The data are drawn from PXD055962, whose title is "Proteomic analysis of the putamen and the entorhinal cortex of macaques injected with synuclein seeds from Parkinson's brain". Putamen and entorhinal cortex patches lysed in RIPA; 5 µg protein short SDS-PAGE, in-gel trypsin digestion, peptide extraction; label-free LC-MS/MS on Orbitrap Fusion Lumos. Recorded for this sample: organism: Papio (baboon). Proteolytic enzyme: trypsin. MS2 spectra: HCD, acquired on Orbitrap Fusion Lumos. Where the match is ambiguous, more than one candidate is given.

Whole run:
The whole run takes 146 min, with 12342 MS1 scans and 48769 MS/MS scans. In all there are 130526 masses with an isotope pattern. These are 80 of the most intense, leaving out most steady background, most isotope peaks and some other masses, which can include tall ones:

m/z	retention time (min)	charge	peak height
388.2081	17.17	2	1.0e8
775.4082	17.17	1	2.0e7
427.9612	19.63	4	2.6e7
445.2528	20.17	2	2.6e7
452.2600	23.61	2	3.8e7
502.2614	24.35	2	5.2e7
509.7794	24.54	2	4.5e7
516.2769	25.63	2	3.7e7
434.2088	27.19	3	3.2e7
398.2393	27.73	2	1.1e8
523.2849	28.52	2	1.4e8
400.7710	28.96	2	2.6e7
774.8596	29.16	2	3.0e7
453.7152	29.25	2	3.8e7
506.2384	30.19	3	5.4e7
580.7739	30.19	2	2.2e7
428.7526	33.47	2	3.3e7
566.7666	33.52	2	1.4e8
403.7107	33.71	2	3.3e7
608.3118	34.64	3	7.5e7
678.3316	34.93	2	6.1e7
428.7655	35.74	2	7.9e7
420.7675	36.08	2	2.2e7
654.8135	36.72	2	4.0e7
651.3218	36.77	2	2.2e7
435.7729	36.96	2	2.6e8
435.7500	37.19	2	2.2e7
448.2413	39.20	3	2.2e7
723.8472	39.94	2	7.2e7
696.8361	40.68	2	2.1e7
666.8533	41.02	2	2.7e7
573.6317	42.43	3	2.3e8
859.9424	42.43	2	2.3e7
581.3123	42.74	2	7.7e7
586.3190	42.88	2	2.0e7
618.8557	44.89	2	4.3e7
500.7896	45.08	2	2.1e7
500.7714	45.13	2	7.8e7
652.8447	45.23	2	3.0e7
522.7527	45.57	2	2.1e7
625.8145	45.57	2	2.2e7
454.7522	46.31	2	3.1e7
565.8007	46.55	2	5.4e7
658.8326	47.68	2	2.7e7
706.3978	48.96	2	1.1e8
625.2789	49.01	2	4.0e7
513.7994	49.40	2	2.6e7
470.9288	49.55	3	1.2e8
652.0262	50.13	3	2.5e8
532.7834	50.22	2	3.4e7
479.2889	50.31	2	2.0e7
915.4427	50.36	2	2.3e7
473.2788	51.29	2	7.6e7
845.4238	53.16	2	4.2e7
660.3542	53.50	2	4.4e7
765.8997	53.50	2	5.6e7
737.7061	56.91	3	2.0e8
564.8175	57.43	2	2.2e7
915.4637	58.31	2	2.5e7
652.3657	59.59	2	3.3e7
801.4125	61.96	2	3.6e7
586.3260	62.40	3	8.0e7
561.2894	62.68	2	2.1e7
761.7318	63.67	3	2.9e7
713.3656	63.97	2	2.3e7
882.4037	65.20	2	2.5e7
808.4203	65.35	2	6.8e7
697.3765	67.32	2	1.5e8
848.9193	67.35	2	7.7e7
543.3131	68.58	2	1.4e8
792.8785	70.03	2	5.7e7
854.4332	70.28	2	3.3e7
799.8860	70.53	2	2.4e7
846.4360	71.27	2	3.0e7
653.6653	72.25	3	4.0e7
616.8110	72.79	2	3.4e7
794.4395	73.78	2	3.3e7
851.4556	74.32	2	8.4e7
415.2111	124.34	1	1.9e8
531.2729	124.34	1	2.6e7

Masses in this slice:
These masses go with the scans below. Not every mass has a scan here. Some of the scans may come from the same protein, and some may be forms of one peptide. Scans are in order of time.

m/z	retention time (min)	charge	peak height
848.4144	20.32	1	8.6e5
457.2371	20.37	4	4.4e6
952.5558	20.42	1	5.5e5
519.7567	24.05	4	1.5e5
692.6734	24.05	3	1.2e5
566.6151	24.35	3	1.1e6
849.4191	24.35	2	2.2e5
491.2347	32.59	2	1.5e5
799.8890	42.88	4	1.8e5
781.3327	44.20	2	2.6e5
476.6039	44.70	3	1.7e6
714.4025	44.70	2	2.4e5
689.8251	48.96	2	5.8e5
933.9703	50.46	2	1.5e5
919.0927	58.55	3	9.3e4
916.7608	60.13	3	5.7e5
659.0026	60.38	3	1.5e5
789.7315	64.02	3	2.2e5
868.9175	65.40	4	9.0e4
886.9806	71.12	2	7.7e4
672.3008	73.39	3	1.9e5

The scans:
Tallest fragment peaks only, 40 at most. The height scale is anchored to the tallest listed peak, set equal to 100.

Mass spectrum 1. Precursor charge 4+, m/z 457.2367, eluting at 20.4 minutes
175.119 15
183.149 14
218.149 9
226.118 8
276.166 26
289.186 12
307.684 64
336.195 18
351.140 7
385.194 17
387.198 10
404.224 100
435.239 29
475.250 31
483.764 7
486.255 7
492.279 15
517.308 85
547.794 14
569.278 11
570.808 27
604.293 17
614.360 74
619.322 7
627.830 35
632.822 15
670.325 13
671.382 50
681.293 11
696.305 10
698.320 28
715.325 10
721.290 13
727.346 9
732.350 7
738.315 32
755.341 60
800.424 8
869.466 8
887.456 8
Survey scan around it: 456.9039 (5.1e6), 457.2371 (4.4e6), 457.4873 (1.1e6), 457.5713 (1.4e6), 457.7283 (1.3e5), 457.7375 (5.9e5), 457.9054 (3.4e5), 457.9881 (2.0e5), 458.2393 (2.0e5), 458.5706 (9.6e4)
Best candidate: KEDLKPSAPQQEGEAAK
Match confidence: secure, 99%
From: Gamma-synuclein (A0A096P4D2, Papio anubis)
Assignments: 218.15: y2+, 289.19: y3+, 435.24: b8++, 475.25: y5+, 483.76: b9++, 486.26: b4+, 547.79: b10++, 604.29: y6+, 715.33: y7-NH3+, 732.35: y7+, 869.47: b8+

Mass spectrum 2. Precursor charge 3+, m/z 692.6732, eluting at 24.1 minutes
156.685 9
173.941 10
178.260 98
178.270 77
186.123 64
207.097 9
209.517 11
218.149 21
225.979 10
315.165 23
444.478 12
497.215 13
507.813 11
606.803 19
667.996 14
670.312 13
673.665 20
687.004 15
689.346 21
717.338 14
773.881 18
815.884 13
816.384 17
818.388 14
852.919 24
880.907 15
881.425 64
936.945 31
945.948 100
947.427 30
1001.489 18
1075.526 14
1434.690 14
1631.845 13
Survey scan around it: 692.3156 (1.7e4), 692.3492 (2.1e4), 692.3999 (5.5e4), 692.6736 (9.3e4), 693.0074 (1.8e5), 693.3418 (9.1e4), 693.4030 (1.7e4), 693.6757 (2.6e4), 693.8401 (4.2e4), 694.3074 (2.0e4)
Best candidate: GKEGSALTEGAKEEGGEEVAK
Match confidence: secure, 99%
From: Erythrocyte membrane protein band 4.1 like 3 (EPB41L3, A0A2I3MPL2, Papio anubis)
Assignments: 186.12: b2+, 218.15: y2+, 315.17: b3+, 673.67: y20+++, 687.00: precursor-NH3+++, 689.35: y7+, 717.34: y14++, 773.88: y15++, 815.88: b17++, 816.38: b17++ M+1, 818.39: y8+, 852.92: y17++, 881.43: y18++, 936.95: y19-H2O++, 945.95: y19++, 947.43: y9+, 1001.49: b11+, 1075.53: y10+

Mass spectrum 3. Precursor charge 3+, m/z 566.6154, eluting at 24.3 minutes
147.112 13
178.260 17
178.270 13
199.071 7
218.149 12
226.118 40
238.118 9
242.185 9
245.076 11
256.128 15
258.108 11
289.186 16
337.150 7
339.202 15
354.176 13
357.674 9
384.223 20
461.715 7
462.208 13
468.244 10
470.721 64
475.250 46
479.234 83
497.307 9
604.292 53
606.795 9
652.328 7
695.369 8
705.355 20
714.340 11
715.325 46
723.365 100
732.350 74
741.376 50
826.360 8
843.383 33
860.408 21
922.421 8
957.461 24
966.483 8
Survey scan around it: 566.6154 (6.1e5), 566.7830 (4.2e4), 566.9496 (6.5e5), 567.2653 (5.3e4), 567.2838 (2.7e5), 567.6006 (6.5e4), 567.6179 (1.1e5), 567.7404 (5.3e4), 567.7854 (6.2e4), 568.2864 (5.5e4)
Relative to scan 1, this peptide measures about 128.09 Da lighter. The peaks in common include scan 1's y2+, y3+, y5+, y6+ and y7+. Shifted by that mass: that scan's b8+ to 741.38 (b7+ here).
Best candidate: EDLKPSAPQQEGEAAK
Match confidence: secure, 99%
From: Gamma-synuclein (A0A096P4D2, Papio anubis)
Assignments: 147.11: y1+, 218.15: y2+, 226.12: int. PQ, 238.12: int. PSA-H2O, 242.19: int. LK, 245.08: b2+, 256.13: int. PSA, 258.11: int. QE, 289.19: y3+, 354.18: int. PQQ, 357.67: y7-H2O++, 384.22: int. KPSA, 468.24: b4-H2O+, 470.72: y9-NH3++, 475.25: y5+, 479.23: y9++, 604.29: y6+, 606.80: y12++, 652.33: b6-H2O+, 714.34: y7-H2O+, 715.33: y7-NH3+, 723.37: b7-H2O+, 732.35: y7+, 741.38: b7+, 843.38: y8-NH3+, 860.41: y8+, 957.46: y9+, 966.48: b9+

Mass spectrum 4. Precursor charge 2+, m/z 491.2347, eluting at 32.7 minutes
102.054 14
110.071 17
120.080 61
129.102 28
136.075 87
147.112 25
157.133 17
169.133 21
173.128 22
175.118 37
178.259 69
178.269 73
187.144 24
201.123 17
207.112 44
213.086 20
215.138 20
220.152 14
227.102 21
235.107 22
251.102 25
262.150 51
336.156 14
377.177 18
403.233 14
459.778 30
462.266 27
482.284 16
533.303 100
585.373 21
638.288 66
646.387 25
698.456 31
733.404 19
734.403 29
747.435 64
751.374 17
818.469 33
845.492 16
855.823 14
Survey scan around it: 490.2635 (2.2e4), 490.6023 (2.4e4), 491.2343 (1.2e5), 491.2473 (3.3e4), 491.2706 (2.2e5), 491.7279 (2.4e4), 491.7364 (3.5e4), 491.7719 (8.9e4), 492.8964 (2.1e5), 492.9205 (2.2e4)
Best candidate: ETLFNDSR
Match confidence: probable, 90%
From: GRIP1 associated protein 1 (GRIPAP1, A0A096N0I6, Papio anubis)
Assignments: 102.05: a1+, 120.08: immonium F, 175.12: y1+, 213.09: b2-H2O+, 262.15: y2+, 377.18: y3+, 638.29: y5+, 751.37: y6+
Another precursor seems to contribute: YATLATVSR (2+, m/z 491.27): 235.11: b2+, 336.16: b3+, 462.27: y4+, 533.30: y5+, 646.39: y6+, 747.44: y7+, 818.47: y8+

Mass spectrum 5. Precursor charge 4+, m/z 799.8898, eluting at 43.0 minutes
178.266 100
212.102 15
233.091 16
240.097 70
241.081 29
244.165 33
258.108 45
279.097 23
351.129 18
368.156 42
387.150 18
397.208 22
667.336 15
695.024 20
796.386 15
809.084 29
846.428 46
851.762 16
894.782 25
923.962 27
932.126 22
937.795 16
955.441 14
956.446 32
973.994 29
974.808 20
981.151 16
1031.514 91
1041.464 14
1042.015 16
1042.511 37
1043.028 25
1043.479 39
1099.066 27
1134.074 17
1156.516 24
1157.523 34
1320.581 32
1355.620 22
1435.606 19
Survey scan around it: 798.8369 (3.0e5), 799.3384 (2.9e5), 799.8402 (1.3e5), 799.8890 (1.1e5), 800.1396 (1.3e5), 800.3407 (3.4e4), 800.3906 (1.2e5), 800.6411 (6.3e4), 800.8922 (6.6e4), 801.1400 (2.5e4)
Best candidate: EQQEEQSAAIHVSETLEQKPHFESSTVK
Match confidence: probable, 90%
From: Erythrocyte membrane protein band 4.1 like 3 (EPB41L3, A0A2I3MPL2, Papio anubis)
Assignments: 240.10: b2-H2O+, 241.08: b2-NH3+, 258.11: b2+, 368.16: b3-H2O+, 387.15: int. QEE, 695.02: y18+++, 809.08: y22+++, 851.76: y23+++, 894.78: y24+++, 923.96: y16++, 937.80: y25+++, 955.44: b17++, 1031.51: y9+

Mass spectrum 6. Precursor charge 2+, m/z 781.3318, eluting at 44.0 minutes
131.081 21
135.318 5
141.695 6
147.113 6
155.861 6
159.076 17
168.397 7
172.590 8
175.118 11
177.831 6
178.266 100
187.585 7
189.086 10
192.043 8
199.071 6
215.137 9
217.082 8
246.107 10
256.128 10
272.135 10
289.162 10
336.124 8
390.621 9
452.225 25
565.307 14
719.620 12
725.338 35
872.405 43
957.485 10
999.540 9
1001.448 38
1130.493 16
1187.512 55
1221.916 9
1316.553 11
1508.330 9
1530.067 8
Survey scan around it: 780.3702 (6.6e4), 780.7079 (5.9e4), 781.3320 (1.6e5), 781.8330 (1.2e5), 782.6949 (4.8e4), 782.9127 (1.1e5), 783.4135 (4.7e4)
Best candidate: SASEGEEFC(cam)IYNR
Match confidence: secure, 99%
From: Synaptogyrin 1 (SYNGR1, A0A2I3LF98, Papio anubis)
Assignments: 131.08: a2+, 159.08: b2+, 175.12: y1+, 189.09: int. SE-CO, 199.07: int. SE-H2O, 217.08: int. SE, 246.11: b3+, 272.14: y2-NH3+, 289.16: y2+, 452.23: y3+, 565.31: y4+, 725.34: y5+, 872.41: y6+, 1001.45: y7+, 1130.49: y8+, 1187.51: y9+, 1316.55: y10+

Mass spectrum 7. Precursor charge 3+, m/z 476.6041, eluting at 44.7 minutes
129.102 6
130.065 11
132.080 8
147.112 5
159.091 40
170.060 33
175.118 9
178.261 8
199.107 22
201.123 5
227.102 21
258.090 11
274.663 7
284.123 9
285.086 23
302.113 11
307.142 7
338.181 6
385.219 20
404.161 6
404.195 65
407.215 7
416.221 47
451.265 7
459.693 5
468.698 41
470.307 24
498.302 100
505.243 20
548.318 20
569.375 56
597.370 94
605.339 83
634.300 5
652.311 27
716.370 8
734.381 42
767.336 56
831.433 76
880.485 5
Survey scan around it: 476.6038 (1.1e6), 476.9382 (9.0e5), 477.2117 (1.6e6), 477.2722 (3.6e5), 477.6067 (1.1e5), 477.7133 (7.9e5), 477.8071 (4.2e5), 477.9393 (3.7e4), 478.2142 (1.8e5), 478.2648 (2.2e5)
Best candidate: REVLVPEGPLYR
Match confidence: secure, 99%
From: Immunoglobulin superfamily member 8 (IGSF8, A0A8I5N8E1, Papio anubis)
Assignments: 175.12: y1+, 199.11: int. PE-CO, 227.10: int. PE, 274.66: y4++, 284.12: int. PEG, 338.18: y2+, 385.22: b3+, 407.22: y7-H2O++, 416.22: y7++, 451.27: y3+, 470.31: a4+, 498.30: b4+, 548.32: y4+, 569.38: a5+, 597.37: b5+, 605.34: y5+, 716.37: y6-H2O+, 734.38: y6+, 831.43: y7+, 880.49: b8+

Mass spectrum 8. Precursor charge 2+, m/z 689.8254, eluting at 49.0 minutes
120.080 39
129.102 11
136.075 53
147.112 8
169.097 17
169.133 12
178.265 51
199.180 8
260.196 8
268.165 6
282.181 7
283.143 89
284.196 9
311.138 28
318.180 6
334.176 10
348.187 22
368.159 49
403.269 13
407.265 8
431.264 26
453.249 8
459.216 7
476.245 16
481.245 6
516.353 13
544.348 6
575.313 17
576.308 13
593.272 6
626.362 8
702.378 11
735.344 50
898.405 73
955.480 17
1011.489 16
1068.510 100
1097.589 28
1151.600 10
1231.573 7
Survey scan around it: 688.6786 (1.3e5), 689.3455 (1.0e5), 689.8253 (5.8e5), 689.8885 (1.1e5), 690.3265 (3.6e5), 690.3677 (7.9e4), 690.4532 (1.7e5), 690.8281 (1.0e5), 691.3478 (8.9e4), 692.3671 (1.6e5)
Best candidate: VAYFYC(cam)LSNNK
Match confidence: secure, 98%
From: Zinc finger FYVE domain-containing protein 26 (ZFYVE26, A0A096NVQ9, Papio anubis)
Assignments: 120.08: immonium F, 129.10: y1-H2O+, 136.08: immonium Y, 147.11: y1+, 334.18: b3+, 453.25: a4+, 481.25: b4+, 575.31: y5+, 735.34: y6+, 898.41: y7+

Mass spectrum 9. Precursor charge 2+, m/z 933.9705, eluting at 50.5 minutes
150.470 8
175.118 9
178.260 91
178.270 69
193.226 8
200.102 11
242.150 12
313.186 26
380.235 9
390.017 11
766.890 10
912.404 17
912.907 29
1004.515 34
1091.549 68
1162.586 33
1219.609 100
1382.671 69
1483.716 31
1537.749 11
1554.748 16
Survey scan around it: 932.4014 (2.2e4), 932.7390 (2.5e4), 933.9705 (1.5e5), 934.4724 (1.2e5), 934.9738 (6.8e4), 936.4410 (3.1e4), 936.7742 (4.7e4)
Best candidate: ALQATYGASAPSMTSAALR
Match confidence: probable, 90%
From: Aldo-keto reductase family 7 member A2 (AKR7A2, A0A2I3MZM8, Papio anubis)
Assignments: 175.12: y1+, 200.10: int. QA, 242.15: int. LQ, 313.19: b3+, 1004.52: y10+, 1091.55: y11+, 1162.59: y12+, 1219.61: y13+, 1382.67: y14+, 1483.72: y15+, 1554.75: y16+

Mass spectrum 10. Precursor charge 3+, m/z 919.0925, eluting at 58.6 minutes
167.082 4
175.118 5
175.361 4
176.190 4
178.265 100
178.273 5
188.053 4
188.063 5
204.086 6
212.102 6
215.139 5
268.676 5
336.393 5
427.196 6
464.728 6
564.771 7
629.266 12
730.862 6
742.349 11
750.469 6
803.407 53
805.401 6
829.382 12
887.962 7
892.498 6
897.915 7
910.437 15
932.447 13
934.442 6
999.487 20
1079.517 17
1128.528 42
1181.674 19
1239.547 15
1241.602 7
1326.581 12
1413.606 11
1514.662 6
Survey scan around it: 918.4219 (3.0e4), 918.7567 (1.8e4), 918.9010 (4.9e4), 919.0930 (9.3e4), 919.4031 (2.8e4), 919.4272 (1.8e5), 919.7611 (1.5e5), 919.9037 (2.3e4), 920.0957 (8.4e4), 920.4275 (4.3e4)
Best candidate: AYHEQLSVAEITSSC(cam)FEPNSQMVK
Match confidence: secure, 99%
From: a variant or close relative of Tubulin alpha chain (A0A096P3B3, Papio anubis)
Assignments: 212.10: int. PN, 215.14: int. IT, 427.20: int. PNSQ, 464.73: b8++, 564.77: b10++, 629.27: b5+, 742.35: b6+, 803.41: y7+, 829.38: b7+, 910.44: b8-H2O+, 932.45: y8+, 999.49: b9+, 1079.52: y9+, 1128.53: b10+, 1239.55: y10+, 1241.60: b11+, 1326.58: y11+, 1413.61: y12+, 1514.66: y13+

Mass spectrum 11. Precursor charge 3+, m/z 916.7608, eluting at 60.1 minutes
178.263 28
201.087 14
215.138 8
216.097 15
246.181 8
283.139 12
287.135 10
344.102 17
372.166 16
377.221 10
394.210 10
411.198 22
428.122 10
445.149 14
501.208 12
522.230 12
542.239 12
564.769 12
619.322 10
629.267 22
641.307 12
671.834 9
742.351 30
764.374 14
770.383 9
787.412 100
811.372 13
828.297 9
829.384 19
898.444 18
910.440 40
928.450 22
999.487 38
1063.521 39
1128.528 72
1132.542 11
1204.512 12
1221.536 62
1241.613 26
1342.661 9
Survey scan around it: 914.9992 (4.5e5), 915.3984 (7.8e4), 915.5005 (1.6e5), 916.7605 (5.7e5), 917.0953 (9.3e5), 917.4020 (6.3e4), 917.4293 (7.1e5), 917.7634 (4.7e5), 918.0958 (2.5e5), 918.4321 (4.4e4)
Best candidate: AYHEQLSVAEITNAC(cam)FE(-h2o)PANQM(ox)VK
Match confidence: favoured, 70%
Lower-ranked matches: AYHEQLSVAEITNAC(cam)FE(-h2o)P(ox)ANQMVK [outside chance, 15%]
These differ only in where the modification sits.
From: Tubulin alpha chain (A0A096P3B3, Papio anubis), if the peptide is right
Assignments (first sequence): 201.09: int. AE, 215.14: int. IT, 216.10: int. TN, 246.18: y2+, 283.14: int. PAN, 287.14: int. TNA, 372.17: b3+, 411.20: int. PANQ, 501.21: b4+, 564.77: b10++, 629.27: b5+, 671.83: b12++, 742.35: b6+, 764.37: b14++, 811.37: b7-H2O+, 829.38: b7+, 910.44: b8-H2O+, 928.45: b8+, 999.49: b9+, 1128.53: b10+, 1204.51: y10-NH3+, 1221.54: y10+, 1241.61: b11+, 1342.66: b12+

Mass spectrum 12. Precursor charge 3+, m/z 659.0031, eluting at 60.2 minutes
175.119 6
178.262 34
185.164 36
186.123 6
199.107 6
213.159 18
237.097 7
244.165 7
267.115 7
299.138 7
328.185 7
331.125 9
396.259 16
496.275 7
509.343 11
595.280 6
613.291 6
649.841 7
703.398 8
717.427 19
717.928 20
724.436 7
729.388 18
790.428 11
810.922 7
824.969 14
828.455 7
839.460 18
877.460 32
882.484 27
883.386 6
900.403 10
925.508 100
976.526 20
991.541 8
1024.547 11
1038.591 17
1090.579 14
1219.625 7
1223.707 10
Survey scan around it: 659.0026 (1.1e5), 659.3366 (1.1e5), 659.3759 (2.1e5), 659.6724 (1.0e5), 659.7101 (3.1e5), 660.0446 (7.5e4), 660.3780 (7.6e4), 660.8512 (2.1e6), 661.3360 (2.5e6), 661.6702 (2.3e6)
Best candidate: EQANAVSEAVVSSVN(deam)TVAAK
Match confidence: favoured, 80%
From: Gamma-synuclein (A0A096P4D2, Papio anubis), if the peptide is right
Assignments: 595.28: b6-H2O+, 613.29: b6+, 703.40: y7+, 790.43: y8+, 877.46: y9+, 900.40: b9+, 976.53: y10+

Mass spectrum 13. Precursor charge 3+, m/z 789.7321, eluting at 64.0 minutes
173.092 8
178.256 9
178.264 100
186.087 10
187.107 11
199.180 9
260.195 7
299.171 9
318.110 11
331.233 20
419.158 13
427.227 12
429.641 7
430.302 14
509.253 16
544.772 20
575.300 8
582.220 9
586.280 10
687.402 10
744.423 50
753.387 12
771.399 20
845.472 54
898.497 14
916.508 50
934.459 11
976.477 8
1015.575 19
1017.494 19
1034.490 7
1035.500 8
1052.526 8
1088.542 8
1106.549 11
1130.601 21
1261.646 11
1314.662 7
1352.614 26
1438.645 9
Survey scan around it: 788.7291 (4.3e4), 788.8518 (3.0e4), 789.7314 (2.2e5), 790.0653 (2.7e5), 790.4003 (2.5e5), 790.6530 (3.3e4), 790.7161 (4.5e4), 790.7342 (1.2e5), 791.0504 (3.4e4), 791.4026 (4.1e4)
Best candidate: IGQGASGTVYTAMDVATGQEVAIK
Match confidence: secure, 99%
From: non-specific serine/threonine protein kinase (PAK1, A0A8I5NR59, Papio anubis)
Assignments: 173.09: int. TA, 186.09: int. GQ, 260.20: y2+, 299.17: b3+, 318.11: int. AMD, 331.23: y3+, 419.16: int. TAMD, 427.23: b5+, 430.30: y4+, 687.40: y6+, 744.42: y7+, 753.39: b9-H2O+, 771.40: b9+, 845.47: y8+, 898.50: y9-H2O+, 916.51: y9+, 934.46: b10+, 1015.58: y10+, 1017.49: b11-H2O+, 1035.50: b11+, 1088.54: b12-H2O+, 1106.55: b12+, 1130.60: y11+, 1261.65: y12+, 1314.66: y13-H2O+, 1352.61: b14+

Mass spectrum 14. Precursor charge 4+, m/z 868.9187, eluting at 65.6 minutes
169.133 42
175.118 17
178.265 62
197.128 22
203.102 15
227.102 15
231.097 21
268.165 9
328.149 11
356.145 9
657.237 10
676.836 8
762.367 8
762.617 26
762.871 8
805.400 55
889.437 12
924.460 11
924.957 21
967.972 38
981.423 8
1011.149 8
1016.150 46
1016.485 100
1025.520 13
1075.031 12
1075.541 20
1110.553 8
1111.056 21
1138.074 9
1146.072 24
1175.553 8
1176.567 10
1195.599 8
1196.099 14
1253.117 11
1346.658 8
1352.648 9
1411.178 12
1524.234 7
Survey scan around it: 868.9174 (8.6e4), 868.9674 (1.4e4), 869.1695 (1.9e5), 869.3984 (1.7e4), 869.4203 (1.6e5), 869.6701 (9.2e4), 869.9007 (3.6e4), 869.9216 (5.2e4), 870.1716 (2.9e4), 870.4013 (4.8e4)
Best candidate: TEPVPEEGEDVAATISATETLSEEEREELRR
Match confidence: probable, 90%
From: Tumor protein D52 (TPD52, A0A2I3M0G7, Papio anubis)
Assignments: 175.12: y1+, 203.10: a2+, 231.10: b2+, 328.15: b3+, 356.15: int. PEE, 657.24: int. PEEGED, 924.46: y15++, 924.96: y15++ M+1, 967.97: y16++, 1016.15: y27+++, 1016.49: y27+++ M+1, 1075.03: y18++, 1075.54: y18++ M+1, 1110.55: y19++, 1146.07: y20++, 1195.60: y21++, 1196.10: y21++ M+1, 1253.12: y22++

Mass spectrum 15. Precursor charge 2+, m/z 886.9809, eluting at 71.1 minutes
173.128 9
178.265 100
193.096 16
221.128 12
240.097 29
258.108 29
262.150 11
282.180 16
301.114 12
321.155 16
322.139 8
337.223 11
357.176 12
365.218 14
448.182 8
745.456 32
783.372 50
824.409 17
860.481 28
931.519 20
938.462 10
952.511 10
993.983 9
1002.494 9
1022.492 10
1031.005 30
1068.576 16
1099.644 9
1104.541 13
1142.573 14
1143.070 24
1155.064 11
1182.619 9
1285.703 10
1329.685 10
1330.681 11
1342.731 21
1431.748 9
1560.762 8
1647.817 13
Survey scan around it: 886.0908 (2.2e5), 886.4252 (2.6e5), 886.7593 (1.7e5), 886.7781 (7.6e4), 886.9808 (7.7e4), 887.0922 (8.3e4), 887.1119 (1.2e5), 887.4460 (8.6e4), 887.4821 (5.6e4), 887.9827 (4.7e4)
Best candidate: ISVMGGEQAANVLATIAK
Match confidence: uncertain, 60%
From: Methylcrotonoyl-CoA carboxylase beta chain, mitochondrial (MCCC2, A0A096NBM9, Papio anubis), if the peptide is right
Assignments: 173.13: a2+, 282.18: b3-H2O+, 1099.64: y11+, 1285.70: y13+, 1342.73: y14+

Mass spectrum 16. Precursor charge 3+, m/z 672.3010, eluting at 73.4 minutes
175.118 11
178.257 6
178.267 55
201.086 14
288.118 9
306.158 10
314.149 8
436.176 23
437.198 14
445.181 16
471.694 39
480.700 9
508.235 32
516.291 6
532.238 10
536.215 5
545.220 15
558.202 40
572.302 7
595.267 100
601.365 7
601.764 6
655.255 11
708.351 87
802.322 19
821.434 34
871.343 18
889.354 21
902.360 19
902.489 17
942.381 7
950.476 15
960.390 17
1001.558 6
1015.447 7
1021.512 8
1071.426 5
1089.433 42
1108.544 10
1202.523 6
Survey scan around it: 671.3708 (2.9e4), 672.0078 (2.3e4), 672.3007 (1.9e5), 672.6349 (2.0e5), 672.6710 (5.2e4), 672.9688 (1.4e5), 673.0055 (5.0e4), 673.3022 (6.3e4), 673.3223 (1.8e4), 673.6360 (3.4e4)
Best candidate: no peptide assigned

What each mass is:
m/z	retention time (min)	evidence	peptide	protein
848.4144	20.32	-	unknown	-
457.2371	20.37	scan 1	KEDLKPSAPQQEGEAAK	Gamma-synuclein (A0A096P4D2)
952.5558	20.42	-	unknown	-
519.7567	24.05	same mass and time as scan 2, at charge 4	GKEGSALTEGAKEEGGEEVAK	EPB41L3
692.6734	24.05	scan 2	GKEGSALTEGAKEEGGEEVAK	EPB41L3
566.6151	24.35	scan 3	EDLKPSAPQQEGEAAK	Gamma-synuclein (A0A096P4D2)
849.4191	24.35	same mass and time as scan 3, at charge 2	EDLKPSAPQQEGEAAK	Gamma-synuclein (A0A096P4D2)
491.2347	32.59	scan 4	ETLFNDSR	GRIPAP1
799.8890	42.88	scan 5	EQQEEQSAAIHVSETLEQKPHFESSTVK	EPB41L3
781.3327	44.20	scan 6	SASEGEEFC(cam)IYNR	SYNGR1
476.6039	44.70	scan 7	REVLVPEGPLYR	IGSF8
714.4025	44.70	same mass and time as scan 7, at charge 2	REVLVPEGPLYR	IGSF8
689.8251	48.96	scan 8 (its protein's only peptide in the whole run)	VAYFYC(cam)LSNNK	ZFYVE26 (rests on one peptide)
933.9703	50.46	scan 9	ALQATYGASAPSMTSAALR	AKR7A2
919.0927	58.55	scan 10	AYHEQLSVAEITSSC(cam)FEPNSQMVK	a variant or close relative of Tubulin alpha chain (A0A096P3B3)
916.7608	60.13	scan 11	AYHEQLSVAEITNAC(cam)FE(-h2o)PANQM(ox)VK (uncertain)	Tubulin alpha chain (A0A096P3B3), if the peptide is right
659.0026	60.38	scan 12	EQANAVSEAVVSSVN(deam)TVAAK (uncertain)	Gamma-synuclein (A0A096P4D2), if the peptide is right
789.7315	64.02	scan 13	IGQGASGTVYTAMDVATGQEVAIK	PAK1
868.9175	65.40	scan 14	TEPVPEEGEDVAATISATETLSEEEREELRR	TPD52
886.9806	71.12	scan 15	ISVMGGEQAANVLATIAK (uncertain)	MCCC2, if the peptide is right
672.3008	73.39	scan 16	unknown	-

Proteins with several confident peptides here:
- Scans 1 and 3: 2 peptides of Gamma-synuclein (A0A096P4D2, Papio anubis). These scans cover residues 97-113 of its 127 residues. Scan 12 may belong here too.
- Scans 2 and 5: 2 peptides of Erythrocyte membrane protein band 4.1 like 3 (EPB41L3, A0A2I3MPL2, Papio anubis). These scans cover residues 1058-1078 and 1092-1119 of its 1254 residues.